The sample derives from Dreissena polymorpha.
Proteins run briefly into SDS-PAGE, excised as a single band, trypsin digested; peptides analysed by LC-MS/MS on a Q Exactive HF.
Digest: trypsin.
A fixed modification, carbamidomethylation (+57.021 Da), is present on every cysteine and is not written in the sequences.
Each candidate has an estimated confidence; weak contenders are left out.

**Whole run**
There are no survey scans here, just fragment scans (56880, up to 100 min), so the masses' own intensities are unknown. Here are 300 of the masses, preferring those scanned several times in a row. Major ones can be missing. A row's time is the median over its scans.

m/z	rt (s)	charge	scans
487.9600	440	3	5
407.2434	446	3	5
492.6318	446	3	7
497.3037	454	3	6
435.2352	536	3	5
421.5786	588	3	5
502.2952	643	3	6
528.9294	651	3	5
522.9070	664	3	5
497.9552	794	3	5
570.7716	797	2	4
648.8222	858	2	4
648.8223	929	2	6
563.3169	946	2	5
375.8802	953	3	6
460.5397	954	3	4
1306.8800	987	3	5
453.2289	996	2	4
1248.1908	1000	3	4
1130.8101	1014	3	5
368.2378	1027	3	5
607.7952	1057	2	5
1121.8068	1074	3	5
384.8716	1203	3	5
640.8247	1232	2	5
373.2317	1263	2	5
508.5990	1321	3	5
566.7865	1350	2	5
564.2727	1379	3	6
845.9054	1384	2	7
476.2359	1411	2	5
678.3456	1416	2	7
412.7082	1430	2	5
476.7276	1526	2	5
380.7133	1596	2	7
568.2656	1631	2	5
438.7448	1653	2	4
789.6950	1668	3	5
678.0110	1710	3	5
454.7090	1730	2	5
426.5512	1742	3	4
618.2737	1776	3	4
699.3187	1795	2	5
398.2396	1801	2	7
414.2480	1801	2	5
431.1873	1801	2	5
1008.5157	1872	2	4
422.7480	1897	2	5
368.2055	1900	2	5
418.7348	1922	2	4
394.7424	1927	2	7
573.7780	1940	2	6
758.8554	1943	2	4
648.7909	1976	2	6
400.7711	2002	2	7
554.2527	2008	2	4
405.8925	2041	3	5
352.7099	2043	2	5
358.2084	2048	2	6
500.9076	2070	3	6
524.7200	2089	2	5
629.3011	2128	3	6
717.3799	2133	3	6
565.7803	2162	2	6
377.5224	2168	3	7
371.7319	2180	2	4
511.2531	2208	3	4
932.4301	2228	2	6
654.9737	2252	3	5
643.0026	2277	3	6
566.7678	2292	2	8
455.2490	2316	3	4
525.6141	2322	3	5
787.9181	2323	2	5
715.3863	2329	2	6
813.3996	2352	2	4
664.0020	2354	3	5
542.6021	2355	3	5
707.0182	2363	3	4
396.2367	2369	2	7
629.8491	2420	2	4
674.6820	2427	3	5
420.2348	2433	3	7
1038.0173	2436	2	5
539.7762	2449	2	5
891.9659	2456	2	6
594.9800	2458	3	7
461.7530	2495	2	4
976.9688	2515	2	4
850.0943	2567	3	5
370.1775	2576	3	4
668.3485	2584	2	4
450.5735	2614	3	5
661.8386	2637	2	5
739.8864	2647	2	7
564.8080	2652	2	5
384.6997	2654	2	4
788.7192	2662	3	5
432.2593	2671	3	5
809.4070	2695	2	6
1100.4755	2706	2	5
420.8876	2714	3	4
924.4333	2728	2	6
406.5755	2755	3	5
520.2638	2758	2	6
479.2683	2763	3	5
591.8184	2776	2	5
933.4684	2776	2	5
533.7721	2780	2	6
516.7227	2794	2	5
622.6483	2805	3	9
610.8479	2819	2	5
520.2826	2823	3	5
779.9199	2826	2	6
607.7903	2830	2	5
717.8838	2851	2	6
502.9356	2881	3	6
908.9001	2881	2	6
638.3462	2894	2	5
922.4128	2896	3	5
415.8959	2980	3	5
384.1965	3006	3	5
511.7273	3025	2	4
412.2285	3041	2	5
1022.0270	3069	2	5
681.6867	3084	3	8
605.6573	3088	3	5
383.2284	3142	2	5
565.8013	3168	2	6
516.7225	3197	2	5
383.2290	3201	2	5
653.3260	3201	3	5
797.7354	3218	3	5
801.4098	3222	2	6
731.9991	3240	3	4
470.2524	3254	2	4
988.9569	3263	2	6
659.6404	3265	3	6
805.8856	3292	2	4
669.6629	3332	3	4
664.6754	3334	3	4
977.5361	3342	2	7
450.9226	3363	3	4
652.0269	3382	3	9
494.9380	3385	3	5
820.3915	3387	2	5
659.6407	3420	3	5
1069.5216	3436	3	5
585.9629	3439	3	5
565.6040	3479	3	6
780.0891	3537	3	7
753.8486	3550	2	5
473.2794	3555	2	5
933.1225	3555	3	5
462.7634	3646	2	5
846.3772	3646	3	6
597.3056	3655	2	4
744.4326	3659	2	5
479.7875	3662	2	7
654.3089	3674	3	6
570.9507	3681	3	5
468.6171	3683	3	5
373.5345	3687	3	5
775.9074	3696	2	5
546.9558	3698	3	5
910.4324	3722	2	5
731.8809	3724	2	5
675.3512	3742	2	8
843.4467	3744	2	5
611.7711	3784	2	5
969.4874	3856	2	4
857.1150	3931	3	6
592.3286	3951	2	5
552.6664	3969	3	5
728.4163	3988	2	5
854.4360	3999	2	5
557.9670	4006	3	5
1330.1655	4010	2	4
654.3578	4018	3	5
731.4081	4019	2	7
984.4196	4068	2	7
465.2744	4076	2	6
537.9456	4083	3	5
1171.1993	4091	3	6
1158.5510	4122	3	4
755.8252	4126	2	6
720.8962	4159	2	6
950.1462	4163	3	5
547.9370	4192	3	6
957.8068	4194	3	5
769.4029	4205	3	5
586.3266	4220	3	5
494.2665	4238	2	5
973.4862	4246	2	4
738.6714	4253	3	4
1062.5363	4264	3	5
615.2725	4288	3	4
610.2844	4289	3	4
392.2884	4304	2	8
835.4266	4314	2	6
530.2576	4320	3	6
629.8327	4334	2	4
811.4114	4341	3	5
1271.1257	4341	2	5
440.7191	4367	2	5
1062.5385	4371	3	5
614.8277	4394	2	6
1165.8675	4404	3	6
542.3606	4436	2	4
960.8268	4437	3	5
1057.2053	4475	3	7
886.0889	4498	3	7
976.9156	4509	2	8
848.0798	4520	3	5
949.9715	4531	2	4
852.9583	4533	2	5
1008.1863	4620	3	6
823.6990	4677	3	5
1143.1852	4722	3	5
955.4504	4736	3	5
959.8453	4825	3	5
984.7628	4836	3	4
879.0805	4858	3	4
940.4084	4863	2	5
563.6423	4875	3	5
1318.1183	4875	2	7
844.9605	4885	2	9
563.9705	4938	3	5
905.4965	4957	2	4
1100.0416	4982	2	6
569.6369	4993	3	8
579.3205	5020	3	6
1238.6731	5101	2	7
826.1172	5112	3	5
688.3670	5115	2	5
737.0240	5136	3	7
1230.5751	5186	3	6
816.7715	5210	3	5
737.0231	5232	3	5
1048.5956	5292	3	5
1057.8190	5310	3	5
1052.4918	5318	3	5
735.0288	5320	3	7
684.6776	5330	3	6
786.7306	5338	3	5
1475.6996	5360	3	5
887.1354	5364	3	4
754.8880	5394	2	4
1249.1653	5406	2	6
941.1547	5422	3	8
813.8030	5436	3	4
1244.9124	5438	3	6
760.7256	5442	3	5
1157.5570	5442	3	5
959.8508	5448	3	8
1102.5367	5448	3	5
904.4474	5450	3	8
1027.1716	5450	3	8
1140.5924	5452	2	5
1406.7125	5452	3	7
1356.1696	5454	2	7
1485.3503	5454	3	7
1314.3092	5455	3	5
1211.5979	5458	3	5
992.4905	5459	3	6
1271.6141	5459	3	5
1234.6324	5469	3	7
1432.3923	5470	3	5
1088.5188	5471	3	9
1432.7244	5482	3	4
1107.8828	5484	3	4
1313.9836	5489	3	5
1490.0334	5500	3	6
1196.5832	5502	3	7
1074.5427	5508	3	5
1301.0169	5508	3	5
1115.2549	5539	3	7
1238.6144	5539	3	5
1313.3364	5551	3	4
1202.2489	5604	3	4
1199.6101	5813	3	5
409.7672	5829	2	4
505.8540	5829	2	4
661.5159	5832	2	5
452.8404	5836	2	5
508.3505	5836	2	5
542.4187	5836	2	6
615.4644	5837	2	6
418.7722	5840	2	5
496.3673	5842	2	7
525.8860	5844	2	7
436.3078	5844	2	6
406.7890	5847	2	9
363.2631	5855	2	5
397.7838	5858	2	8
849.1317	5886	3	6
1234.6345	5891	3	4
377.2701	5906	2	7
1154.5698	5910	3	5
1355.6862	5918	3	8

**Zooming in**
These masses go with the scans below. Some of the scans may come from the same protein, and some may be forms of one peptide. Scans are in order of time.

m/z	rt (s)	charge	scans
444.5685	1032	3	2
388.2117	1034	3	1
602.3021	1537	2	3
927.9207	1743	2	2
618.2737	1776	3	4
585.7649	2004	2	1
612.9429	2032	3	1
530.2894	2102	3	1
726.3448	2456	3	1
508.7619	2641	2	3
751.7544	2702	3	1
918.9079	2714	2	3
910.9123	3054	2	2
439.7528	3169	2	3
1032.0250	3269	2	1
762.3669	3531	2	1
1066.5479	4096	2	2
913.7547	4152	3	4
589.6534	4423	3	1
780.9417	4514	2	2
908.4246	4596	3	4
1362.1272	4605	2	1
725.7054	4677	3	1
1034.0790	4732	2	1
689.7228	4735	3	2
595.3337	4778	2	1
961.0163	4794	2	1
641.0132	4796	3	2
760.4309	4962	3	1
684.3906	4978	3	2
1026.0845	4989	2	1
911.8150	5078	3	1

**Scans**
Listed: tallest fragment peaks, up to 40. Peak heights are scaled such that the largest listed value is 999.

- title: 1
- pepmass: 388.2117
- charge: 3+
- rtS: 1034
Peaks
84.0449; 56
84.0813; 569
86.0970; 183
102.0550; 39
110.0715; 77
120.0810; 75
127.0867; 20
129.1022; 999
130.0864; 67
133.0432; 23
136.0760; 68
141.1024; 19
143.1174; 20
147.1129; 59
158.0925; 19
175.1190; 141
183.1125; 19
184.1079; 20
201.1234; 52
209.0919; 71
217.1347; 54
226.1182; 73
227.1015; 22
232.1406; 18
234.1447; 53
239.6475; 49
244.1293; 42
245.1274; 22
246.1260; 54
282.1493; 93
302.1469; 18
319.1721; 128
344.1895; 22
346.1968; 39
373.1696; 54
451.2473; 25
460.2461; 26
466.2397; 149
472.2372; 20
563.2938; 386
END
Peak assignments: immonium E-H2O = 84.0449, immonium K-NH3 = 84.0813, immonium E = 102.0550, immonium F = 120.0810, y1-NH3 = 158.0925, y1 = 175.1190, b2-H2O = 226.1182, b2-NH3 = 227.1015, y2 = 232.1406, b2 = 244.1293, y5(2+) = 282.1493, y3-NH3 = 302.1469, y3 = 319.1721, y6(2+) = 346.1968, b3 = 373.1696, y8-H2O(2+) = 451.2473, y8(2+) = 460.2461, y4 = 466.2397, b4 = 472.2372, y5 = 563.2938
Candidate: DKEVKPFSGR
Confidence: 0.98

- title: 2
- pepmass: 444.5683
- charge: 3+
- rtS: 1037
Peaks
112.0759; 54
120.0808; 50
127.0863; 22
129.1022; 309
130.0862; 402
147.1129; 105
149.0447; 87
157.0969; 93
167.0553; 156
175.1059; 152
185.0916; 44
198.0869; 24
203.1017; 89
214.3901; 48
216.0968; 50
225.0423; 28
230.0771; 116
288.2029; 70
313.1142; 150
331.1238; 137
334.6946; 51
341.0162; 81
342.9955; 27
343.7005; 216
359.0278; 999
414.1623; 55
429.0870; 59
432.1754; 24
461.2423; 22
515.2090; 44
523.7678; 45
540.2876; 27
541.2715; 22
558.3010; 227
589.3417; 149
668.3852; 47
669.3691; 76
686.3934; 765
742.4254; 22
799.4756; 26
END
Peak assignments: y1-H2O = 129.1022, y1-NH3 = 130.0862, y1 = 147.1129, a2 = 175.1059, b2-H2O = 185.0916, NT-H2O internal = 198.0869, b2 = 203.1017, NT internal = 216.0968, DN internal = 230.0771, TDN-H2O internal = 313.1142, TDN internal = 331.1238, y6-H2O(2+) = 334.6946, y6(2+) = 343.7005, b4-H2O = 414.1623, b4 = 432.1754, b5-H2O = 515.2090, PGTQR internal = 540.2876, y5 = 589.3417, y6-H2O = 668.3852, y6-NH3 = 669.3691, y6 = 686.3934, y7 = 799.4756
Candidate: TTDNTLPGTQRK
Confidence: 0.99

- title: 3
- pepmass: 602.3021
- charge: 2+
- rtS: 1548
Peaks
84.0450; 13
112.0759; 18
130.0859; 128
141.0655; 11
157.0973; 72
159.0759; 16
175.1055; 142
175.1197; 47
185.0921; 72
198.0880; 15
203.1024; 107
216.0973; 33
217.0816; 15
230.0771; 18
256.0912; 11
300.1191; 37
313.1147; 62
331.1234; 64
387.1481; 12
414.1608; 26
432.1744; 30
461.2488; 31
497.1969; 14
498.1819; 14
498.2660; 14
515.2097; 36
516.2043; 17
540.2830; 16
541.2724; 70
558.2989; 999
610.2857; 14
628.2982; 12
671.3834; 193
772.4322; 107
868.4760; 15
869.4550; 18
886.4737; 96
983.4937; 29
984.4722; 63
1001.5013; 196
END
Compared with scan 2, the neutral mass is about 128.09 Da lighter. Recurring here: scan 2's b2 and b4. Shifted by that mass: scan 2's y5 to 461.2488 (y4 here), y6 to 558.2989 (y5 here), y7 to 671.3834 (y6 here).
Peak assignments: immonium Q-NH3 = 84.0450, GT-H2O internal = 141.0655, GT internal = 159.0759, a2 = 175.1055, y1 = 175.1197, b2-H2O = 185.0921, NT-H2O internal = 198.0880, b2 = 203.1024, NT internal = 216.0973, TD internal = 217.0816, DN internal = 230.0771, b3-H2O = 300.1191, TDN-H2O internal = 313.1147, TDN internal = 331.1234, b4-H2O = 414.1608, b4 = 432.1744, y4 = 461.2488, b5-H2O = 515.2097, y5-NH3 = 541.2724, y5 = 558.2989, b6-H2O = 628.2982, y6 = 671.3834, y7 = 772.4322, y8-NH3 = 869.4550, y8 = 886.4737, y9-H2O = 983.4937, y9-NH3 = 984.4722, y9 = 1001.5013
Candidate: TTDNTLPGTQR
Confidence: 0.99

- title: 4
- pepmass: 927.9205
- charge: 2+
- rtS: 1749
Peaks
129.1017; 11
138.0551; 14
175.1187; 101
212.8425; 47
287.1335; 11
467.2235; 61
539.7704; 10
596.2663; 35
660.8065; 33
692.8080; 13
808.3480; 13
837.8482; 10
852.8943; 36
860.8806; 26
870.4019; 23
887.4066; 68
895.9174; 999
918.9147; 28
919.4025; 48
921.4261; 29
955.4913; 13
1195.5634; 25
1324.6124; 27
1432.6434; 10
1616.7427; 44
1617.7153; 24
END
Peak assignments: y1 = 175.1187, y2-NH3 = 287.1335, y3 = 467.2235, y4 = 596.2663, y10-CH4SO(2+) = 660.8065, y10(2+) = 692.8080, y6-CH4SO = 808.3480, b7 = 870.4019, prec-CH4SO(2+) = 895.9174, prec-H2O(2+) = 918.9147, prec-NH3(2+) = 919.4025, y7-CH4SO = 921.4261, b10-CH4SO = 1195.5634, b11-CH4SO = 1324.6124
Candidate: VNQENERLM[+15.9949]EEYER
Confidence: 0.90

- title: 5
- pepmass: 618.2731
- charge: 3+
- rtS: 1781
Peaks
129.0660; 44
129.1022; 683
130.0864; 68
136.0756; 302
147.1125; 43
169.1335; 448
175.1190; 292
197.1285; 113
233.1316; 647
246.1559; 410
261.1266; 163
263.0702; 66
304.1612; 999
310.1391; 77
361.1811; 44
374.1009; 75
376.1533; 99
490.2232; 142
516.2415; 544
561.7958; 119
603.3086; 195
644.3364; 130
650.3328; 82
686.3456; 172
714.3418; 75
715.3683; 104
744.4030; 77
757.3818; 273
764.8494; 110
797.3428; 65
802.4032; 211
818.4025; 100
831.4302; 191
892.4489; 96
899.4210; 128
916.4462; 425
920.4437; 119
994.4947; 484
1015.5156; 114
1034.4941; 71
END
Peak assignments: y1 = 175.1190, b2-CH4SO = 197.1285, a2 = 233.1316, b2 = 261.1266, DM[+15.9949] internal = 263.0702, y2 = 304.1612, b3 = 376.1533, y4 = 516.2415, y5 = 644.3364, y6 = 715.3683, y7 = 802.4032, y8-NH3 = 899.4210, y8 = 916.4462, y9 = 1015.5156
Candidate: M[+15.9949]LDAEDM[+15.9949]VNSAKPDER
Confidence: 0.99

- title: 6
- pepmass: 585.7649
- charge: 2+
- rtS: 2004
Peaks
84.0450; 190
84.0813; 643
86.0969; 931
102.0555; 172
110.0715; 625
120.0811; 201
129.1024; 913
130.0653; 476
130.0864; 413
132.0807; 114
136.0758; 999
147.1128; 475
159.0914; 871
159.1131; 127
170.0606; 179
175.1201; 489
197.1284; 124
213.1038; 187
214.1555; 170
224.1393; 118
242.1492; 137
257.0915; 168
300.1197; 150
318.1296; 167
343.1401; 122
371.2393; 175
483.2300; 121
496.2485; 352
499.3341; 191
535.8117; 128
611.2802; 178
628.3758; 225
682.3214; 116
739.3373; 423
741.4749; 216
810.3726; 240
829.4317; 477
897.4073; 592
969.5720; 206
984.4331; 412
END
Peak assignments: immonium Y = 136.0758, immonium W = 159.0914, y1 = 175.1201, b3-H2O = 343.1401, y4 = 496.2485, y5 = 611.2802, y6 = 682.3214, y7 = 739.3373, y8 = 810.3726, y9 = 897.4073, y10 = 984.4331
Candidate: WSSAGADYTGR
Confidence: 0.99

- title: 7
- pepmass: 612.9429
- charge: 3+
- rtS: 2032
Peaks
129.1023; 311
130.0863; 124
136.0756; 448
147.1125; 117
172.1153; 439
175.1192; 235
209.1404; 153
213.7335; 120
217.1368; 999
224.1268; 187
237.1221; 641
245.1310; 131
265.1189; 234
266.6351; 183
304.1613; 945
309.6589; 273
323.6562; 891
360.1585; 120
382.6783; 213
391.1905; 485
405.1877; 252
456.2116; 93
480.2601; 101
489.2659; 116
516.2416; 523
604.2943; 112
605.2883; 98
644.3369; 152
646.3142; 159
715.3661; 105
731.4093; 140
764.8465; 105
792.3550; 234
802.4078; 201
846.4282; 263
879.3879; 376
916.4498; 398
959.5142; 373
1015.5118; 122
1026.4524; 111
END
Relative to scan 5, this peptide measures about 15.99 Da lighter. The peaks in common include scan 5's y1, y2, y4, y5, y6, y7, y8 and y9. Shifted by that mass: that scan's b2 to 245.1310, b3 to 360.1585.
Peak assignments: y1 = 175.1192, a2 = 217.1368, b2 = 245.1310, y2 = 304.1613, b3 = 360.1585, y4 = 516.2416, y5 = 644.3369, y6 = 715.3661, y7 = 802.4078, y8 = 916.4498, y9 = 1015.5118
Candidate: MLDAEDM[+15.9949]VNSAKPDER
Confidence: 0.99

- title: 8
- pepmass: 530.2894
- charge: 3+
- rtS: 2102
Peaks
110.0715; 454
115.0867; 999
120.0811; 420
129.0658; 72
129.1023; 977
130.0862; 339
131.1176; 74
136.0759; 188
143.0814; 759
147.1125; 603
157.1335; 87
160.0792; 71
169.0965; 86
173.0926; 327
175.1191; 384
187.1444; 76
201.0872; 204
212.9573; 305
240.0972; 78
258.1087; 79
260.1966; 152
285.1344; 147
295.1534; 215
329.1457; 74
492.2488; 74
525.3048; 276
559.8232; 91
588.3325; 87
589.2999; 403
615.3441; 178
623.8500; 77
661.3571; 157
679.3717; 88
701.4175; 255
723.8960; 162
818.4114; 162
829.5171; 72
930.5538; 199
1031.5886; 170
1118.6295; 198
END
Peak assignments: a2 = 115.0867, y1-H2O = 129.1023, y1-NH3 = 130.0862, b2 = 143.0814, y1 = 147.1125, AE-CO internal = 173.0926, AE internal = 201.0872, EQ-H2O internal = 240.0972, EQ internal = 258.1087, y2 = 260.1966, AEQ internal = 329.1457, y10(2+) = 559.8232, y5 = 588.3325, y11-NH3(2+) = 615.3441, y11(2+) = 623.8500, y12-H2O(2+) = 679.3717, y6 = 701.4175, y13(2+) = 723.8960, y7 = 829.5171, y8 = 930.5538, y10 = 1118.6295
Candidate: AAAEQSTTKLEQAIK
Confidence: 0.99

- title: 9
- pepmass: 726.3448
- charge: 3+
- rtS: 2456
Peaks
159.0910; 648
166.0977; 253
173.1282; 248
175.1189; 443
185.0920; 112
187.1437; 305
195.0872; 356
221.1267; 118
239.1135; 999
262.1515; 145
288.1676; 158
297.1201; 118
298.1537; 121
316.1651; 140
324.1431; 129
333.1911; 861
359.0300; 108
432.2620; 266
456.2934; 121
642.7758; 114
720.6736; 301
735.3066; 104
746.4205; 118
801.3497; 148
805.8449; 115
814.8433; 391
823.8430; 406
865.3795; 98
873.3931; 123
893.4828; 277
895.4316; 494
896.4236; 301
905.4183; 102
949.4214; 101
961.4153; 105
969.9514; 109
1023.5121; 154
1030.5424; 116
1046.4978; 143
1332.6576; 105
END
Peak assignments: immonium W = 159.0910, GH internal = 195.0872, b2 = 239.1135, y2-NH3 = 316.1651, y2 = 333.1911, y3 = 432.2620, b14(2+) = 642.7758, prec-NH3(3+) = 720.6736, y6 = 746.4205, b17-H2O(2+) = 814.8433, b17(2+) = 823.8430, b18(2+) = 873.3931, y7 = 893.4828, y18(2+) = 896.4236, y19(2+) = 969.9514, y8 = 1030.5424, y12 = 1332.6576
Candidate: HTFGGSNGSSGTGHFSQVVWK
Confidence: 0.90

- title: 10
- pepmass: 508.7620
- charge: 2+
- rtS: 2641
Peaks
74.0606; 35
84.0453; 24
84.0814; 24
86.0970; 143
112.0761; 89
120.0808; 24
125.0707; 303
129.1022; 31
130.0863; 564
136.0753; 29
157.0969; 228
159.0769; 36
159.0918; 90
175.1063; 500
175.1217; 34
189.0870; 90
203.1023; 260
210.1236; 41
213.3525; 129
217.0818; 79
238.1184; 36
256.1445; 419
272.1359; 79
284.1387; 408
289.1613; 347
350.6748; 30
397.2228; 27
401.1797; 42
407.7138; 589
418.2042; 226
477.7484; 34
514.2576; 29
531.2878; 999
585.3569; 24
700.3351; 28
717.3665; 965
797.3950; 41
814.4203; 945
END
Peak assignments: a1 = 74.0606, immonium E-H2O = 84.0453, immonium L/I = 86.0970, immonium W = 159.0918, a2 = 175.1063, b2 = 203.1023, PW-CO internal = 256.1445, y2-NH3 = 272.1359, PW internal = 284.1387, y2 = 289.1613, y5-NH3(2+) = 350.6748, PWL internal = 397.2228, y3-NH3 = 401.1797, y6(2+) = 407.7138, y3 = 418.2042, y4-NH3 = 514.2576, y4 = 531.2878, y5-NH3 = 700.3351, y5 = 717.3665, y6-NH3 = 797.3950, y6 = 814.4203
Candidate: TTPWLENR
Confidence: 0.99

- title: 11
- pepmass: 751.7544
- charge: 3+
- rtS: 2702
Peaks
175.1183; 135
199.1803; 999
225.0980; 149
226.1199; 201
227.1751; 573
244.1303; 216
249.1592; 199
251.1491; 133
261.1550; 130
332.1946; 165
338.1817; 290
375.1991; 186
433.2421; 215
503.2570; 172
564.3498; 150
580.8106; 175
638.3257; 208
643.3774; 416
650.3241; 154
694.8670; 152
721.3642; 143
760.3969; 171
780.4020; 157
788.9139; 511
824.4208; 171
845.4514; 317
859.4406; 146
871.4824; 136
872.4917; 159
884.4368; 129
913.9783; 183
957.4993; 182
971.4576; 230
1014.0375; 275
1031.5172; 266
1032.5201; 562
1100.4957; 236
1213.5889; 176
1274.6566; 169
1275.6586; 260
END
Peak assignments: a2 = 199.1803, SH internal = 225.0980, b2 = 227.1751, y3-NH3 = 244.1303, HL internal = 251.1491, y3 = 261.1550, LSH internal = 338.1817, y4 = 375.1991, y5 = 503.2570, b5 = 564.3498, y14(2+) = 760.3969, y15-NH3(2+) = 780.4020, y15(2+) = 788.9139, y16(2+) = 845.4514, y17(2+) = 913.9783, y18(2+) = 957.4993, y19(2+) = 1014.0375
Candidate: IILSHLGPSRLPTDHLQNGGK
Confidence: 0.90
Likely also present: ILDKCDLPLTGQK, 2+, precursor 750.91. Ions: y3 = 332.1946, y4 = 433.2421, y6 = 643.3774, y8 = 871.4824, y9 = 1031.5172

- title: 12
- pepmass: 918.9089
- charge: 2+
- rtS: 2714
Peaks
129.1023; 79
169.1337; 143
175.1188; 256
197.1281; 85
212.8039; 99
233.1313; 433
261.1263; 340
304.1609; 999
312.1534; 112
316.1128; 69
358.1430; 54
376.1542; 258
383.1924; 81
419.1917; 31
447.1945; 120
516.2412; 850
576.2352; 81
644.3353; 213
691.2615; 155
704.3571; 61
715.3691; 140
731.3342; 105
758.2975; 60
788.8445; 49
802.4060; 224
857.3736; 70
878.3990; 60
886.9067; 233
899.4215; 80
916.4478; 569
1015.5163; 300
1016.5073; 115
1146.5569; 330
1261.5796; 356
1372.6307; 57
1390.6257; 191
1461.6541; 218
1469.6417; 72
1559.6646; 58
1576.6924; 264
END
The same neutral mass as scan 7, in a different charge state, but 11 min later. A modification may sit on another residue here, which would move the fragments between the two sites. The peaks in common include scan 7's y1, y2, y4, y5, y6, y7, y8 and y9.
Peak assignments: y1 = 175.1188, b2-CH4SO = 197.1281, a2 = 233.1313, b2 = 261.1263, y2 = 304.1609, b3-CH4SO = 312.1534, DAE internal = 316.1128, b3-H2O = 358.1430, b3 = 376.1542, b4-CH4SO = 383.1924, y3 = 419.1917, b4 = 447.1945, y4 = 516.2412, b5 = 576.2352, y5 = 644.3353, b6 = 691.2615, y6 = 715.3691, y13(2+) = 731.3342, b7-CH4SO = 758.2975, y14(2+) = 788.8445, y7 = 802.4060, b8-CH4SO = 857.3736, prec-CH4SO(2+) = 886.9067, y8-NH3 = 899.4215, y8 = 916.4478, y9 = 1015.5163, y10 = 1146.5569, y11 = 1261.5796, y12 = 1390.6257, y13 = 1461.6541, y14-NH3 = 1559.6646, y14 = 1576.6924
Candidate: M[+15.9949]LDAEDMVNSAKPDER
Confidence: 0.99

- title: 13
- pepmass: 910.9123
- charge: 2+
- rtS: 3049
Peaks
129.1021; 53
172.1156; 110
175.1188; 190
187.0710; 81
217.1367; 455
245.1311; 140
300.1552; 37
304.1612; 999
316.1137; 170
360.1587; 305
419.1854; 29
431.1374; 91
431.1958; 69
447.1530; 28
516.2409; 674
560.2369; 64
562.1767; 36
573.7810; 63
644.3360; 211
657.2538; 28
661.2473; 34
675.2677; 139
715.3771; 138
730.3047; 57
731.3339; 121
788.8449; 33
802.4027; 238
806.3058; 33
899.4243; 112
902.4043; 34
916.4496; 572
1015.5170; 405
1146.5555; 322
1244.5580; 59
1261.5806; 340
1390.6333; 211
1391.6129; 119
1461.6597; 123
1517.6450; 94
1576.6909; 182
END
Against scan 12, the neutral mass is about 15.99 Da lighter. Recurring here: that scan's y9, y10, y11, y12, y13, y13(2+), y14 and y14(2+). Shifted by that mass: that scan's b2 to 245.1311, b3 to 360.1587, b4 to 431.1958, b5 to 560.2369, b6 to 675.2677.
Peak assignments: y1 = 175.1188, DA internal = 187.0710, a2 = 217.1367, b2 = 245.1311, LDA internal = 300.1552, y2 = 304.1612, DAE internal = 316.1137, b3 = 360.1587, y3 = 419.1854, DAED internal = 431.1374, b4 = 431.1958, AEDM internal = 447.1530, y4 = 516.2409, b5 = 560.2369, y10(2+) = 573.7810, y5 = 644.3360, b6-H2O = 657.2538, b6 = 675.2677, y6 = 715.3771, y13(2+) = 731.3339, y14(2+) = 788.8449, y7 = 802.4027, b7 = 806.3058, y8-NH3 = 899.4243, prec-NH3(2+) = 902.4043, y8 = 916.4496, y9 = 1015.5170, y10 = 1146.5555, y11-NH3 = 1244.5580, y11 = 1261.5806, y12 = 1390.6333, y13 = 1461.6597, b14 = 1517.6450, y14 = 1576.6909
Candidate: MLDAEDMVNSAKPDER
Confidence: 0.99

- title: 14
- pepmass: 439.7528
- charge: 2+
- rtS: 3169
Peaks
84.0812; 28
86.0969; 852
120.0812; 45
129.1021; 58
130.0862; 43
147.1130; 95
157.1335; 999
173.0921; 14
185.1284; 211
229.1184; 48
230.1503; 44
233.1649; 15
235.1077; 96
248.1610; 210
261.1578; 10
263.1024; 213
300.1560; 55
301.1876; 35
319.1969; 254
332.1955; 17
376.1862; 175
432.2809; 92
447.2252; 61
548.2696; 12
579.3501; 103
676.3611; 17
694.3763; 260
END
Peak assignments: immonium K-NH3 = 84.0812, immonium L/I = 86.0969, immonium F = 120.0812, y1-H2O = 129.1021, y1-NH3 = 130.0862, y1 = 147.1130, a2 = 157.1335, AT internal = 173.0921, b2 = 185.1284, LD internal = 229.1184, y2-H2O = 230.1503, FI-CO internal = 233.1649, DF-CO internal = 235.1077, y2 = 248.1610, FI internal = 261.1578, DF internal = 263.1024, b3 = 300.1560, y3-H2O = 301.1876, y3 = 319.1969, FIA internal = 332.1955, LDF internal = 376.1862, y4 = 432.2809, b4 = 447.2252, y5 = 579.3501, y6-H2O = 676.3611, y6 = 694.3763
Candidate: ALDFIATK
Confidence: 0.99

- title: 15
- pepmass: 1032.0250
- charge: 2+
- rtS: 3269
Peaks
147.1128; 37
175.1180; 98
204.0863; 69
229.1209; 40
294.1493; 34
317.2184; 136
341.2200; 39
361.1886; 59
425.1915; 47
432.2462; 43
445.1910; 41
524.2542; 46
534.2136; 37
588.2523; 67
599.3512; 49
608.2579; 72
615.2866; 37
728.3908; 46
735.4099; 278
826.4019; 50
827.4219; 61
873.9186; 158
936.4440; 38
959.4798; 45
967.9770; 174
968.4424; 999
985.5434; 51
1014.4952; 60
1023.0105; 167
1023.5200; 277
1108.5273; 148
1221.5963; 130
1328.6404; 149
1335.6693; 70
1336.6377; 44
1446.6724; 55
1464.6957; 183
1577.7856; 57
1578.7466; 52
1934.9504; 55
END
Peak assignments: y1 = 147.1128, y3 = 317.2184, y4 = 432.2462, b6 = 599.3512, b7 = 728.3908, y6 = 735.4099, b15(2+) = 873.9186, y17(2+) = 967.9770, prec-H2O(2+) = 1023.0105, prec-NH3(2+) = 1023.5200, y9 = 1108.5273, b12 = 1328.6404, y11 = 1335.6693, y12-H2O = 1446.6724, y12 = 1464.6957, y13 = 1577.7856, y17 = 1934.9504
Candidate: KAGTQIENIEEDFRN[+0.9840]GLK
Confidence: 0.99

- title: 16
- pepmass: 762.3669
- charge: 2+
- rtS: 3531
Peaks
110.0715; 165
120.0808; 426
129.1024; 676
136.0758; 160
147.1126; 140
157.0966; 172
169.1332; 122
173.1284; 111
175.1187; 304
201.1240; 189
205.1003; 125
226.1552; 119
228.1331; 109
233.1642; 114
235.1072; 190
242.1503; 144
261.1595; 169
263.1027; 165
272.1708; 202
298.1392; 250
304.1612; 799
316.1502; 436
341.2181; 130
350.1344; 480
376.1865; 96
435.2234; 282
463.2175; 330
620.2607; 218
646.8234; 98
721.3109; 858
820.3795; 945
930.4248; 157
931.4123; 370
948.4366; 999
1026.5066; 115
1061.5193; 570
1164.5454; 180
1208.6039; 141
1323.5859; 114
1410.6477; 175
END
Peak assignments: immonium F = 120.0808, a2 = 173.1284, y1 = 175.1187, b2 = 201.1240, QV internal = 228.1331, FL-CO internal = 233.1642, DF-CO internal = 235.1072, LQ internal = 242.1503, FL internal = 261.1595, DF internal = 263.1027, b3-H2O = 298.1392, y2 = 304.1612, b3 = 316.1502, LQV internal = 341.2181, SDF internal = 350.1344, DFL internal = 376.1865, a4 = 435.2234, b4 = 463.2175, y5 = 620.2607, y6 = 721.3109, y7 = 820.3795, y8-H2O = 930.4248, y8-NH3 = 931.4123, y8 = 948.4366, y9 = 1061.5193, y12 = 1410.6477
Candidate: ISDFLQVTNSDER
Confidence: 0.90

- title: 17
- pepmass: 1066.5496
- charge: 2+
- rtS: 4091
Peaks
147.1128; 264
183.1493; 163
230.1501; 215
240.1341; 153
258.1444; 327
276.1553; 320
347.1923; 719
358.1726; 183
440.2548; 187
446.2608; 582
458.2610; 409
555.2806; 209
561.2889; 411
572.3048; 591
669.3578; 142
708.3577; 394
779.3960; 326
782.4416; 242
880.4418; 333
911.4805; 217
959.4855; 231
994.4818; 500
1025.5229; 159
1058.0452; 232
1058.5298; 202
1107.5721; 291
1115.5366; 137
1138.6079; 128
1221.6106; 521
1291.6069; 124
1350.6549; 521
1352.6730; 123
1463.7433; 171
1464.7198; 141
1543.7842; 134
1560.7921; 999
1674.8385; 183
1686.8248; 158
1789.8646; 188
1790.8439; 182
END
Peak assignments: y1 = 147.1128, TK internal = 230.1501, y2-H2O = 258.1444, y2 = 276.1553, y3 = 347.1923, KDN internal = 358.1726, b4-H2O = 440.2548, y4 = 446.2608, b4 = 458.2610, b5-NH3 = 555.2806, y5 = 561.2889, b5 = 572.3048, b6 = 669.3578, y6 = 708.3577, y7 = 779.3960, b7 = 782.4416, y8 = 880.4418, b8 = 911.4805, y17(2+) = 959.4855, y9 = 994.4818, b9 = 1025.5229, y10 = 1107.5721, b10 = 1138.6079, y11 = 1221.6106, y12 = 1350.6549, y13 = 1463.7433, y14 = 1560.7921, y15 = 1674.8385, b15 = 1686.8248, y16 = 1789.8646
Candidate: LTKDNPIENLNTAFDVAEK
Confidence: 0.99

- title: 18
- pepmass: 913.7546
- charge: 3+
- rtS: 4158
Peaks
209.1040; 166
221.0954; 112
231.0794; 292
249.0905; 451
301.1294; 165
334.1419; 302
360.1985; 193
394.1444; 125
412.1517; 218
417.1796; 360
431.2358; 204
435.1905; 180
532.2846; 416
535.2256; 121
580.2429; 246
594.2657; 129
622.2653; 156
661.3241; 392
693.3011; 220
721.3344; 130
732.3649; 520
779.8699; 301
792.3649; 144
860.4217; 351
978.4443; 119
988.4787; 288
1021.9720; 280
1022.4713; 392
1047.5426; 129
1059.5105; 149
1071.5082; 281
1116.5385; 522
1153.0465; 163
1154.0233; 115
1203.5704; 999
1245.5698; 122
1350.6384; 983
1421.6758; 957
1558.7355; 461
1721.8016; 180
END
Peak assignments: HA internal = 209.1040, M[+15.9949]T-CO internal = 221.0954, M[+15.9949]T-H2O internal = 231.0794, M[+15.9949]T internal = 249.0905, YH internal = 301.1294, b3 = 334.1419, y3 = 360.1985, M[+15.9949]TY-H2O internal = 394.1444, M[+15.9949]TY internal = 412.1517, b4-H2O = 417.1796, y4 = 431.2358, b4 = 435.1905, y5 = 532.2846, AYYH internal = 535.2256, b5-H2O = 580.2429, y6 = 661.3241, y7 = 732.3649, y15(2+) = 779.8699, y8 = 860.4217, y18(2+) = 978.4443, y9 = 988.4787, y19(2+) = 1021.9720, y19(2+) 13C = 1022.4713, y10 = 1059.5105, y20(2+) = 1071.5082, y11 = 1116.5385, y12 = 1203.5704, y13 = 1350.6384, y14 = 1421.6758, y15 = 1558.7355, y16 = 1721.8016
Candidate: SVM[+15.9949]TYVSAYYHAFSGAQQAETAANR
Confidence: 0.99

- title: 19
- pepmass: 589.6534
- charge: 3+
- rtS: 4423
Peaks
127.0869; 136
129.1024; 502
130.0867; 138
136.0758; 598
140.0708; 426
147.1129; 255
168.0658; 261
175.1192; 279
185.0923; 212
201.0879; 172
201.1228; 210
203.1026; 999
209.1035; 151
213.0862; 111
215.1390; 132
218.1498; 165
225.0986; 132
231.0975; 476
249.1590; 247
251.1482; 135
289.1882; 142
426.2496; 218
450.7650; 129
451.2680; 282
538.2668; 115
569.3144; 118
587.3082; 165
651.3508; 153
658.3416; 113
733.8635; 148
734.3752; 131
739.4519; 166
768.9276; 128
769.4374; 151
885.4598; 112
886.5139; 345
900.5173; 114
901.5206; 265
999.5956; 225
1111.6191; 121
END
Peak assignments: y1-H2O = 129.1024, y1-NH3 = 130.0867, y1 = 147.1129, y2-NH3 = 201.1228, a2 = 203.1026, b2-H2O = 213.0862, y2 = 218.1498, b2 = 231.0975, y3 = 289.1882, y4 = 426.2496, LSHL internal = 451.2680, y7 = 739.4519, y14(2+) = 768.9276, y8 = 886.5139, y9 = 999.5956
Candidate: TEAELSHLFSLLHAAK
Confidence: 0.99

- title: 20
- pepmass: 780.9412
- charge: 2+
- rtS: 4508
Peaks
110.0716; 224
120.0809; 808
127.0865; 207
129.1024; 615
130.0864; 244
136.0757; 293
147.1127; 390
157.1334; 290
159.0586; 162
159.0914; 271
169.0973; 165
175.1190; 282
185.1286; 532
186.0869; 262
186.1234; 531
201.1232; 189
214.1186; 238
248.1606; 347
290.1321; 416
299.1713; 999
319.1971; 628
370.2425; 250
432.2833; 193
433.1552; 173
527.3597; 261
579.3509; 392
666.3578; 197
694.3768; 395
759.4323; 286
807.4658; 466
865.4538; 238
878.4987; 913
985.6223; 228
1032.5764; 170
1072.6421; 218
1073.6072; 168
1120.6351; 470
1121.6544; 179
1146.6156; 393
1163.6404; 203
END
Compared with scan 14, this peptide measures about 682.38 Da heavier. Shared peaks include scan 14's y1, y2, y3, y4, y5 and y6.
Peak assignments: immonium F = 120.0809, y1-H2O = 129.1024, y1-NH3 = 130.0864, y1 = 147.1127, a2 = 157.1334, b2 = 185.1286, AN internal = 186.0869, NV-CO internal = 186.1234, NV internal = 214.1186, y2 = 248.1606, b3 = 299.1713, y3 = 319.1971, y4 = 432.2833, y5 = 579.3509, b6-NH3 = 666.3578, y6 = 694.3768, y7 = 807.4658, y8 = 878.4987, y9-NH3 = 1032.5764, y10-NH3 = 1146.6156, y10 = 1163.6404
Candidate: IANVNK[+43.0058]ALDFIATK
Confidence: 0.90

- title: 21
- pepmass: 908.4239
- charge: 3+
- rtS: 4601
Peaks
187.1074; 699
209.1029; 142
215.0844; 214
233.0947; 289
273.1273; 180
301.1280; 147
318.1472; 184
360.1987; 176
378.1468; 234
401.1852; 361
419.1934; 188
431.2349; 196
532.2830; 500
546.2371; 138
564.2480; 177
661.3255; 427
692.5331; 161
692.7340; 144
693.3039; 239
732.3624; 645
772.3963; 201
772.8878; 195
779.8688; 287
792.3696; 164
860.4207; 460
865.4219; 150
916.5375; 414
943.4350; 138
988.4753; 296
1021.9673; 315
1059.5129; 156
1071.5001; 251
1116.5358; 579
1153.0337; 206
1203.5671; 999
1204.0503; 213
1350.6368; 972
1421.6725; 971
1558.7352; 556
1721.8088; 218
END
Against scan 18, the neutral mass is about 15.99 Da lighter. The peaks in common include scan 18's y12, y13, y14, y15, y15(2+), y16, y19(2+) and y20(2+). Shifted by that mass: scan 18's b3 to 318.1472, b4 to 419.1934.
Peak assignments: b2 = 187.1074, HA internal = 209.1029, MT-H2O internal = 215.0844, MT internal = 233.0947, YH internal = 301.1280, b3 = 318.1472, y3 = 360.1987, b4-H2O = 401.1852, b4 = 419.1934, y4 = 431.2349, y5 = 532.2830, b5-H2O = 564.2480, y6 = 661.3255, y7 = 732.3624, y15(2+) = 779.8688, y8 = 860.4207, y9 = 988.4753, y19(2+) = 1021.9673, y10 = 1059.5129, y20(2+) = 1071.5001, y11 = 1116.5358, y21(2+) = 1153.0337, y12 = 1203.5671, y13 = 1350.6368, y14 = 1421.6725, y15 = 1558.7352, y16 = 1721.8088
Candidate: SVMTYVSAYYHAFSGAQQAETAANR
Confidence: 0.99

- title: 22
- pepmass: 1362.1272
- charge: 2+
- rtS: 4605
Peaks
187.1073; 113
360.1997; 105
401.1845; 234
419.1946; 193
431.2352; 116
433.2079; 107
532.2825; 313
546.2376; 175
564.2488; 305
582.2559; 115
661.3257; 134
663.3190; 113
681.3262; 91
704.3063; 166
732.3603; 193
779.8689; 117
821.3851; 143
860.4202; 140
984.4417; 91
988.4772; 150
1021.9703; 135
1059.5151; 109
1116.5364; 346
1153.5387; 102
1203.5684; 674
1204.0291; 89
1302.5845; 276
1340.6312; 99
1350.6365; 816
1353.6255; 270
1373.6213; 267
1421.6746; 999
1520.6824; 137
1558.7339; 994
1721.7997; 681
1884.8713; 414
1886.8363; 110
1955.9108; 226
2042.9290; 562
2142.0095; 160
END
The same neutral mass as scan 21, at another charge and at about the same time. Shared peaks include that scan's y11, y12, y13, y14, y15, y15(2+), y16 and y19(2+).
Peak assignments: b2 = 187.1073, y3 = 360.1997, b4-H2O = 401.1845, b4 = 419.1946, y4 = 431.2352, y5 = 532.2825, b5-H2O = 564.2488, b5 = 582.2559, y6 = 661.3257, b6-H2O = 663.3190, b6 = 681.3262, y7 = 732.3603, y15(2+) = 779.8689, b8-H2O = 821.3851, y8 = 860.4202, b9-H2O = 984.4417, y9 = 988.4772, y19(2+) = 1021.9703, y10 = 1059.5151, y11 = 1116.5364, y12 = 1203.5684, b11 = 1302.5845, y13 = 1350.6365, prec-NH3(2+) = 1353.6255, b12 = 1373.6213, y14 = 1421.6746, b13 = 1520.6824, y15 = 1558.7339, y16 = 1721.7997, y17 = 1884.8713, y18 = 1955.9108, y19 = 2042.9290, y20 = 2142.0095
Candidate: SVMTYVSAYYHAFSGAQQAETAANR
Confidence: 0.99

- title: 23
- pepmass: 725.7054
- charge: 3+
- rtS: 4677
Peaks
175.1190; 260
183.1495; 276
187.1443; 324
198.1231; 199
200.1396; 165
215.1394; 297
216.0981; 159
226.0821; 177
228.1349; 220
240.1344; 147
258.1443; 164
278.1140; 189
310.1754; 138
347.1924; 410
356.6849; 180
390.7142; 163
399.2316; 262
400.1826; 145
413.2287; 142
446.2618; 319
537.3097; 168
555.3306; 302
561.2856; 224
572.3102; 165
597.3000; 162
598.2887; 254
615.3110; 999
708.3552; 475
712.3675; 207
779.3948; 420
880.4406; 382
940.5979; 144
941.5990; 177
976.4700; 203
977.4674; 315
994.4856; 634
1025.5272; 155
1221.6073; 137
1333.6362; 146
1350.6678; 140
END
Against scan 17, the neutral mass is about 43.01 Da heavier. Recurring here: that scan's y4, y5, y6, y7, y8, y9, y11 and y12. Shifted by that mass: scan 17's b5 to 615.3110, b6 to 712.3675.
Peak assignments: a2 = 187.1443, NL-CO internal = 200.1396, b2 = 215.1394, NT internal = 216.0981, NL internal = 228.1349, y2-H2O = 258.1443, y3 = 347.1924, b6(2+) = 356.6849, b7(2+) = 413.2287, y4 = 446.2618, y5 = 561.2856, b5-H2O = 597.3000, b5-NH3 = 598.2887, b5 = 615.3110, y6 = 708.3552, b6 = 712.3675, y7 = 779.3948, y8 = 880.4406, y9-H2O = 976.4700, y9-NH3 = 977.4674, y9 = 994.4856, y11 = 1221.6073, y12-NH3 = 1333.6362, y12 = 1350.6678
Candidate: LTK[+43.0058]DNPIENLNTAFDVAEK
Confidence: 0.85
Close rivals: anything else (prob. 0.15)

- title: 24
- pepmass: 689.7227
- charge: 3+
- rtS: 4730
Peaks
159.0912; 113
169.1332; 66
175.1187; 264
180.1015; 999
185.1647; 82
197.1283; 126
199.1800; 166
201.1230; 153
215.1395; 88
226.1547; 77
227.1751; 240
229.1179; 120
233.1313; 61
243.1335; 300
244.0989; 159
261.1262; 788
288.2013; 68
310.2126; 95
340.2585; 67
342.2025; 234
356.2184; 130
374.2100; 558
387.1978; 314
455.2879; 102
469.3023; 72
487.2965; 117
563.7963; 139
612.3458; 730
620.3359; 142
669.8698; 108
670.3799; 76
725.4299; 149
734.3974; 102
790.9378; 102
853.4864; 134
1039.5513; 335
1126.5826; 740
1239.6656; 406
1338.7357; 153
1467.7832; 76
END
Peak assignments: y1 = 175.1187, b2-CH4SO = 197.1283, LL-CO internal = 199.1800, IS internal = 201.1230, LE-CO internal = 215.1395, PK internal = 226.1547, LL internal = 227.1751, EV internal = 229.1179, a2 = 233.1313, LE internal = 243.1335, b2 = 261.1262, b3-CH4SO = 310.2126, LLL internal = 340.2585, LEV internal = 342.2025, LLE internal = 356.2184, b3 = 374.2100, y3 = 387.1978, LLEV internal = 455.2879, LLLE internal = 469.3023, b4 = 487.2965, y10(2+) = 563.7963, y5 = 612.3458, y11(2+) = 620.3359, y12(2+) = 669.8698, y6 = 725.4299, y13(2+) = 734.3974, y14(2+) = 790.9378, y7 = 853.4864, y9 = 1039.5513, y10 = 1126.5826, y11 = 1239.6656, y12 = 1338.7357, y13 = 1467.7832
Candidate: LM[+15.9949]LLLEVISGEQLPKPDR
Confidence: 0.99

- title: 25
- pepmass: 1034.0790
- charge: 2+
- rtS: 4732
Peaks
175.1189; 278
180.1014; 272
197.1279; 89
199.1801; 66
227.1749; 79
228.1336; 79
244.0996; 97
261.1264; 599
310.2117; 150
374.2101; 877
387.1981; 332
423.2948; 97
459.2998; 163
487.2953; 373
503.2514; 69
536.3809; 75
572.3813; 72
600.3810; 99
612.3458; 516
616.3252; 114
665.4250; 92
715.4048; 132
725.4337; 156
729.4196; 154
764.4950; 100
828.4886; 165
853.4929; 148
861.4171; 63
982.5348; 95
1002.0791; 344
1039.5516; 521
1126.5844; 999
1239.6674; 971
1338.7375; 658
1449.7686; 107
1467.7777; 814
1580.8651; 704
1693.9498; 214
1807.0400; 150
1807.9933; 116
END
Same neutral mass as scan 24, at another charge and at about the same time. Shared peaks include scan 24's y5, y6, y7, y9, y10, y11, y12 and y13.
Peak assignments: y1 = 175.1189, b2-CH4SO = 197.1279, LL-CO internal = 199.1801, LL internal = 227.1749, b2 = 261.1264, b3-CH4SO = 310.2117, b3 = 374.2101, y3 = 387.1981, b4-CH4SO = 423.2948, a4 = 459.2998, b4 = 487.2953, b5-CH4SO = 536.3809, a5 = 572.3813, b5 = 600.3810, y5 = 612.3458, b6-CH4SO = 665.4250, y6 = 725.4337, b6 = 729.4196, b7-CH4SO = 764.4950, b7 = 828.4886, y7 = 853.4929, y8 = 982.5348, prec-CH4SO(2+) = 1002.0791, y9 = 1039.5516, y10 = 1126.5844, y11 = 1239.6674, y12 = 1338.7375, y13-H2O = 1449.7686, y13 = 1467.7777, y14 = 1580.8651, y15 = 1693.9498, y16 = 1807.0400
Candidate: LM[+15.9949]LLLEVISGEQLPKPDR
Confidence: 0.99

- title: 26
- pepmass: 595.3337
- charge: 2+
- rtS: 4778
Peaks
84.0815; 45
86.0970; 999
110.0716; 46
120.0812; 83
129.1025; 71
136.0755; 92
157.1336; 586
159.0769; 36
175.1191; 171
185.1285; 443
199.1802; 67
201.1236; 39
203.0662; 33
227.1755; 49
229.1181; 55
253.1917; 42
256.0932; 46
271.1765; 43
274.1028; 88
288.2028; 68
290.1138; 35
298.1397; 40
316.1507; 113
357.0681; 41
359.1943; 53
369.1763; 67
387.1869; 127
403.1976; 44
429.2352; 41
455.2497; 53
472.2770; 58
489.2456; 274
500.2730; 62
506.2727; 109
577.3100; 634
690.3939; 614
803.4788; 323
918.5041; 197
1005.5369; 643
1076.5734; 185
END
Peak assignments: immonium L/I = 86.0970, a2 = 157.1336, AS internal = 159.0769, y1 = 175.1191, b2 = 185.1285, LL-CO internal = 199.1802, DL-CO internal = 201.1236, SD internal = 203.0662, LL internal = 227.1755, DL internal = 229.1181, ASD-H2O internal = 256.0932, y2-NH3 = 271.1765, ASD internal = 274.1028, y2 = 288.2028, AW[+31.9898] internal = 290.1138, SDL-H2O internal = 298.1397, SDL internal = 316.1507, a4 = 359.1943, b4-H2O = 369.1763, b4 = 387.1869, LAW[+31.9898] internal = 403.1976, SDLL internal = 429.2352, a5 = 472.2770, y3-NH3 = 489.2456, b5 = 500.2730, y3 = 506.2727, y4 = 577.3100, y5 = 690.3939, y6 = 803.4788, y7 = 918.5041, y8 = 1005.5369, y9 = 1076.5734
Candidate: LASDLLAW[+31.9898]IR
Confidence: 0.90

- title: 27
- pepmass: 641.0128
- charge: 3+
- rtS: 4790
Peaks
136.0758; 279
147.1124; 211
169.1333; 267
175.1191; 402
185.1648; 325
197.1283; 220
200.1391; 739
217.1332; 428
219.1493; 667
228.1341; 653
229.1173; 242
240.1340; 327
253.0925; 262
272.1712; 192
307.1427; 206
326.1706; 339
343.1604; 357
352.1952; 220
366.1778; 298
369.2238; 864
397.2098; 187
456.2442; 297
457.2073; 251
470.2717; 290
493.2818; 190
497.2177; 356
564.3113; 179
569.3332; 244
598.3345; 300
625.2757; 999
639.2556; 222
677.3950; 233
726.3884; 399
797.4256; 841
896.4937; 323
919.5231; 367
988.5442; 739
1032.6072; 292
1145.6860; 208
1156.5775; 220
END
Peak assignments: PV-CO internal = 169.1333, y1 = 175.1191, PV internal = 197.1283, a2 = 200.1391, b2 = 228.1341, LD internal = 229.1173, y2 = 272.1712, PVE internal = 326.1706, b3 = 343.1604, y3-NH3 = 352.1952, y3 = 369.2238, b4 = 456.2442, y4 = 470.2717, b5 = 569.3332, y5 = 598.3345, y6 = 726.3884, y7 = 797.4256, y8 = 896.4937, y10 = 1156.5775
Candidate: NLDLLPVEMVAQQTPPR
Confidence: 0.99

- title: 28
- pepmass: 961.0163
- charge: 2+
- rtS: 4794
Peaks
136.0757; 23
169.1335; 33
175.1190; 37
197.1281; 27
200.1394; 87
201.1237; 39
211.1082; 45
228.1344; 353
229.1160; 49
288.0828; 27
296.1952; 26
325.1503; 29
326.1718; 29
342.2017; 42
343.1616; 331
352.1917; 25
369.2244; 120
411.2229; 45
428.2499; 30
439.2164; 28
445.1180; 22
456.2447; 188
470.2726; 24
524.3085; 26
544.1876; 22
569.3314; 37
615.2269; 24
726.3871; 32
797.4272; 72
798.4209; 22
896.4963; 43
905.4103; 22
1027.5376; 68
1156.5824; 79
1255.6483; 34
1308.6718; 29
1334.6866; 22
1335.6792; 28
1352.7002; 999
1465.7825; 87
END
Same neutral mass as scan 27, in a different charge state and at about the same time. Recurring here: scan 27's b5, y1, y3, y4, y6, y7, y8 and y10.
Peak assignments: PV-CO internal = 169.1335, y1 = 175.1190, PV internal = 197.1281, a2 = 200.1394, b2-NH3 = 211.1082, b2 = 228.1344, b3-H2O = 325.1503, PVE internal = 326.1718, LDL internal = 342.2017, b3 = 343.1616, y3 = 369.2244, a4 = 428.2499, b4-NH3 = 439.2164, b4 = 456.2447, y4 = 470.2726, b5 = 569.3314, y6 = 726.3871, y7 = 797.4272, y8 = 896.4963, y9 = 1027.5376, y10 = 1156.5824, y11 = 1255.6483, y12-H2O = 1334.6866, y12-NH3 = 1335.6792, y12 = 1352.7002, y13 = 1465.7825
Candidate: NLDLLPVEMVAQQTPPR
Confidence: 0.99

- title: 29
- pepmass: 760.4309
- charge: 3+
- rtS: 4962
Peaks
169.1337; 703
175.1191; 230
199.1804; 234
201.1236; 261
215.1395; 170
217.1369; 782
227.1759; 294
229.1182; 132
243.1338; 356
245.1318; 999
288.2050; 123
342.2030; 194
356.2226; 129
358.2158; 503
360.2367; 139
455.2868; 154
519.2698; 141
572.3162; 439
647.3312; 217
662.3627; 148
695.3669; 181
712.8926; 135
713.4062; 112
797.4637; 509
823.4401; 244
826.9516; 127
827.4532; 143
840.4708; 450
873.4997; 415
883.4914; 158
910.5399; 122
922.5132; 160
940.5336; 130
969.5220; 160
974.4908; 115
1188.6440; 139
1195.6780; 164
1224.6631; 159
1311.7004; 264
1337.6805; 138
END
Peak assignments: none
Candidate: unidentified

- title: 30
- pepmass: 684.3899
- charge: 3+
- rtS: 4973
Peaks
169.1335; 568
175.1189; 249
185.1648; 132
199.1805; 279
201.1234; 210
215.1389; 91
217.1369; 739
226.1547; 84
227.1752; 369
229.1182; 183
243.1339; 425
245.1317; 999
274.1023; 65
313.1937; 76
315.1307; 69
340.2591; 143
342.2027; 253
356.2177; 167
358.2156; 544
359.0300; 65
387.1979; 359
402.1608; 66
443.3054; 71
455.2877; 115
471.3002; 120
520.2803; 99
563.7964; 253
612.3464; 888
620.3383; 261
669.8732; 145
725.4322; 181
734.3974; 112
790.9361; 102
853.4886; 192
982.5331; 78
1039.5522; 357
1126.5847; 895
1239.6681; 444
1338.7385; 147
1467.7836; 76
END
Against scan 25, this peptide measures about 16.00 Da lighter. Shared peaks include scan 25's y6, y7, y8, y9, y10, y11, y12 and y13. Shifted by that mass: scan 25's b2 to 245.1317, b3 to 358.2156, b4 to 471.3002.
Peak assignments: y1 = 175.1189, LL-CO internal = 199.1805, IS internal = 201.1234, LE-CO internal = 215.1389, a2 = 217.1369, PK internal = 226.1547, LL internal = 227.1752, EV internal = 229.1182, LE internal = 243.1339, b2 = 245.1317, SGE internal = 274.1023, GEQ internal = 315.1307, LLL internal = 340.2591, LEV internal = 342.2027, LLE internal = 356.2177, b3 = 358.2156, y3 = 387.1979, SGEQ internal = 402.1608, a4 = 443.3054, LLEV internal = 455.2877, b4 = 471.3002, y9(2+) = 520.2803, y10(2+) = 563.7964, y5 = 612.3464, y11(2+) = 620.3383, y12(2+) = 669.8732, y6 = 725.4322, y13(2+) = 734.3974, y14(2+) = 790.9361, y7 = 853.4886, y8 = 982.5331, y9 = 1039.5522, y10 = 1126.5847, y11 = 1239.6681, y12 = 1338.7385, y13 = 1467.7836
Candidate: LMLLLEVISGEQLPKPDR
Confidence: 0.99

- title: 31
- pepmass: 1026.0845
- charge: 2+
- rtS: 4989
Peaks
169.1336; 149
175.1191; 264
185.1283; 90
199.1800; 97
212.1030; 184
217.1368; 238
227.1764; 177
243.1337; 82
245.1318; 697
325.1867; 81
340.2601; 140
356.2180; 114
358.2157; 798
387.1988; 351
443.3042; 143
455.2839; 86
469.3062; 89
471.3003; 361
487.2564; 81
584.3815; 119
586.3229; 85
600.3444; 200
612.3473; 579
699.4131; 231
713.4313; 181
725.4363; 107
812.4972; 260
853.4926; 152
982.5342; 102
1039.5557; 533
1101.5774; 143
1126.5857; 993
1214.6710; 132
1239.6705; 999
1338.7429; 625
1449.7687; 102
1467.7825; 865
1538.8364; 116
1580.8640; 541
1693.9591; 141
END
The same neutral mass as scan 30, at another charge and at about the same time. Recurring here: that scan's y6, y7, y8, y9, y10, y11, y12 and y13.
Peak assignments: y1 = 175.1191, LL-CO internal = 199.1800, a2 = 217.1368, LL internal = 227.1764, LE internal = 243.1337, b2 = 245.1318, LLL internal = 340.2601, LLE internal = 356.2180, b3 = 358.2157, y3 = 387.1988, a4 = 443.3042, LLEV internal = 455.2839, LLLE internal = 469.3062, b4 = 471.3003, b5 = 584.3815, y5 = 612.3473, b6 = 713.4313, y6 = 725.4363, b7 = 812.4972, y7 = 853.4926, y8 = 982.5342, y9 = 1039.5557, y10 = 1126.5857, y11 = 1239.6705, y12 = 1338.7429, y13-H2O = 1449.7687, y13 = 1467.7825, y14 = 1580.8640, y15 = 1693.9591
Candidate: LMLLLEVISGEQLPKPDR
Confidence: 0.99

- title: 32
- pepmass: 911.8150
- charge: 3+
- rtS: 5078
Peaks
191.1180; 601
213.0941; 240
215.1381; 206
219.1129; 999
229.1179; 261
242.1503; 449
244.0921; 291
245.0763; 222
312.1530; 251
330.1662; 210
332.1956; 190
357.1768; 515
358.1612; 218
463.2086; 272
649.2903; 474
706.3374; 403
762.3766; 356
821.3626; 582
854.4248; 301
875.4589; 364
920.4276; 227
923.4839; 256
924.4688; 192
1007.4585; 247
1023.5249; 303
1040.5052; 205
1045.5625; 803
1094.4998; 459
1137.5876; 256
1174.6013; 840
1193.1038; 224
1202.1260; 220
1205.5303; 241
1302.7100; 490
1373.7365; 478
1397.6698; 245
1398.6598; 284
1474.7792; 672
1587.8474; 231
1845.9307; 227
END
Peak assignments: a2 = 191.1180, IT internal = 215.1381, b2 = 219.1129, DI internal = 229.1179, IQ internal = 242.1503, QD internal = 244.0921, DIT-H2O internal = 312.1530, DIT internal = 330.1662, b3 = 332.1956, IQD internal = 357.1768, VEE internal = 358.1612, y3 = 463.2086, y4 = 649.2903, y5 = 762.3766, y6 = 875.4589, y15(2+) = 923.4839, y17(2+) = 1023.5249, y8 = 1045.5625, y19(2+) = 1137.5876, y9 = 1174.6013, y20-NH3(2+) = 1193.1038, y10 = 1302.7100, y11 = 1373.7365, y12 = 1474.7792, y13 = 1587.8474, y15 = 1845.9307
Candidate: FAIQDITVEELTAKEGLLLWCQR
Confidence: 0.99

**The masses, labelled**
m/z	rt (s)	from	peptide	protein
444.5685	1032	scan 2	TTDNTLPGTQRK	F-actin cross-linking protein (A0A9D4KXE1)
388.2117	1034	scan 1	DKEVKPFSGR	SCP domain-containing protein (A0A9D4FEU9)
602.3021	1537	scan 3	TTDNTLPGTQR	F-actin cross-linking protein (A0A9D4KXE1)
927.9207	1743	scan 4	VNQENERLM[+15.9949]EEYER	F-actin cross-linking protein (A0A9D4KXE1)
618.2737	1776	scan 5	M[+15.9949]LDAEDM[+15.9949]VNSAKPDER	F-actin cross-linking protein (A0A9D4KXE1)
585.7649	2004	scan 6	WSSAGADYTGR	SCP domain-containing protein (A0A9D4FEU9)
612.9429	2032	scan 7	MLDAEDM[+15.9949]VNSAKPDER	F-actin cross-linking protein (A0A9D4KXE1)
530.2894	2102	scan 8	AAAEQSTTKLEQAIK	Uncharacterized protein (A0A9D4H2K2)
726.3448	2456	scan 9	HTFGGSNGSSGTGHFSQVVWK	SCP domain-containing protein (A0A9D4FEU9)
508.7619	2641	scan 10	TTPWLENR	F-actin cross-linking protein (A0A9D4KXE1)
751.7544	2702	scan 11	IILSHLGPSRLPTDHLQNGGK	Sulfotransferase domain-containing protein (A0A9D4J975)
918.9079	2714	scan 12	M[+15.9949]LDAEDMVNSAKPDER	F-actin cross-linking protein (A0A9D4KXE1)
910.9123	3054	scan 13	MLDAEDMVNSAKPDER	F-actin cross-linking protein (A0A9D4KXE1)
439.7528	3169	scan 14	ALDFIATK	F-actin cross-linking protein (A0A9D4KXE1)
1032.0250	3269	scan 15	KAGTQIENIEEDFRN[+0.9840]GLK	F-actin cross-linking protein (A0A9D4KXE1)
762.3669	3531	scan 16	ISDFLQVTNSDER	Sulfotransferase domain-containing protein (A0A9D4J975)
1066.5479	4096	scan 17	LTKDNPIENLNTAFDVAEK	F-actin cross-linking protein (A0A9D4KXE1)
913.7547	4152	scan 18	SVM[+15.9949]TYVSAYYHAFSGAQQAETAANR	F-actin cross-linking protein (A0A9D4KXE1)
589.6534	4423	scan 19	TEAELSHLFSLLHAAK	Uncharacterized protein (A0A9D4H2K2)
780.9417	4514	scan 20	IANVNK[+43.0058]ALDFIATK	F-actin cross-linking protein (A0A9D4KXE1)
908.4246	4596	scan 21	SVMTYVSAYYHAFSGAQQAETAANR	F-actin cross-linking protein (A0A9D4KXE1)
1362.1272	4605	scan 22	SVMTYVSAYYHAFSGAQQAETAANR	F-actin cross-linking protein (A0A9D4KXE1)
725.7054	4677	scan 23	LTK[+43.0058]DNPIENLNTAFDVAEK	F-actin cross-linking protein (A0A9D4KXE1)
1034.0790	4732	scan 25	LM[+15.9949]LLLEVISGEQLPKPDR	F-actin cross-linking protein (A0A9D4KXE1)
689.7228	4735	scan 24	LM[+15.9949]LLLEVISGEQLPKPDR	F-actin cross-linking protein (A0A9D4KXE1)
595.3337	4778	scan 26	LASDLLAW[+31.9898]IR	F-actin cross-linking protein (A0A9D4KXE1)
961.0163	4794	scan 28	NLDLLPVEMVAQQTPPR	Sulfotransferase domain-containing protein (A0A9D4J975)
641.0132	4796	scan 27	NLDLLPVEMVAQQTPPR	Sulfotransferase domain-containing protein (A0A9D4J975)
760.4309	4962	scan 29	unknown	-
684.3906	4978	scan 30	LMLLLEVISGEQLPKPDR	F-actin cross-linking protein (A0A9D4KXE1)
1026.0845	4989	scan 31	LMLLLEVISGEQLPKPDR	F-actin cross-linking protein (A0A9D4KXE1)
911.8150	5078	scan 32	FAIQDITVEELTAKEGLLLWCQR	F-actin cross-linking protein (A0A9D4KXE1)

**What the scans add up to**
- Scans 1, 6 and 9: 3 peptides of SCP domain-containing protein (DPMN_150583, A0A9D4FEU9). These scans cover residues 31-51, 103-112 and 283-293 of its 368 residues.
- Scans 2, 3, 4, 5, 7, 10, 12, 13, 14, 15, 17, 18, 20, 21, 22, 23, 24, 25, 26, 30, 31 and 32: 13 peptides of F-actin cross-linking protein (DPMN_090261, A0A9D4KXE1). These scans cover residues 46-81, 89-102, 133-155, 195-213, 220-260, 267-290 and 292-311 of its 927 residues.
- Scans 8 and 19: 2 peptides of Uncharacterized protein (DPMN_127737, A0A9D4H2K2). These scans cover residues 219-233 and 348-363 of its 383 residues.
- Scans 11, 16, 27 and 28: 3 peptides of Sulfotransferase domain-containing protein (DPMN_154542, A0A9D4J975). These scans cover residues 88-125 and 211-223 of its 286 residues.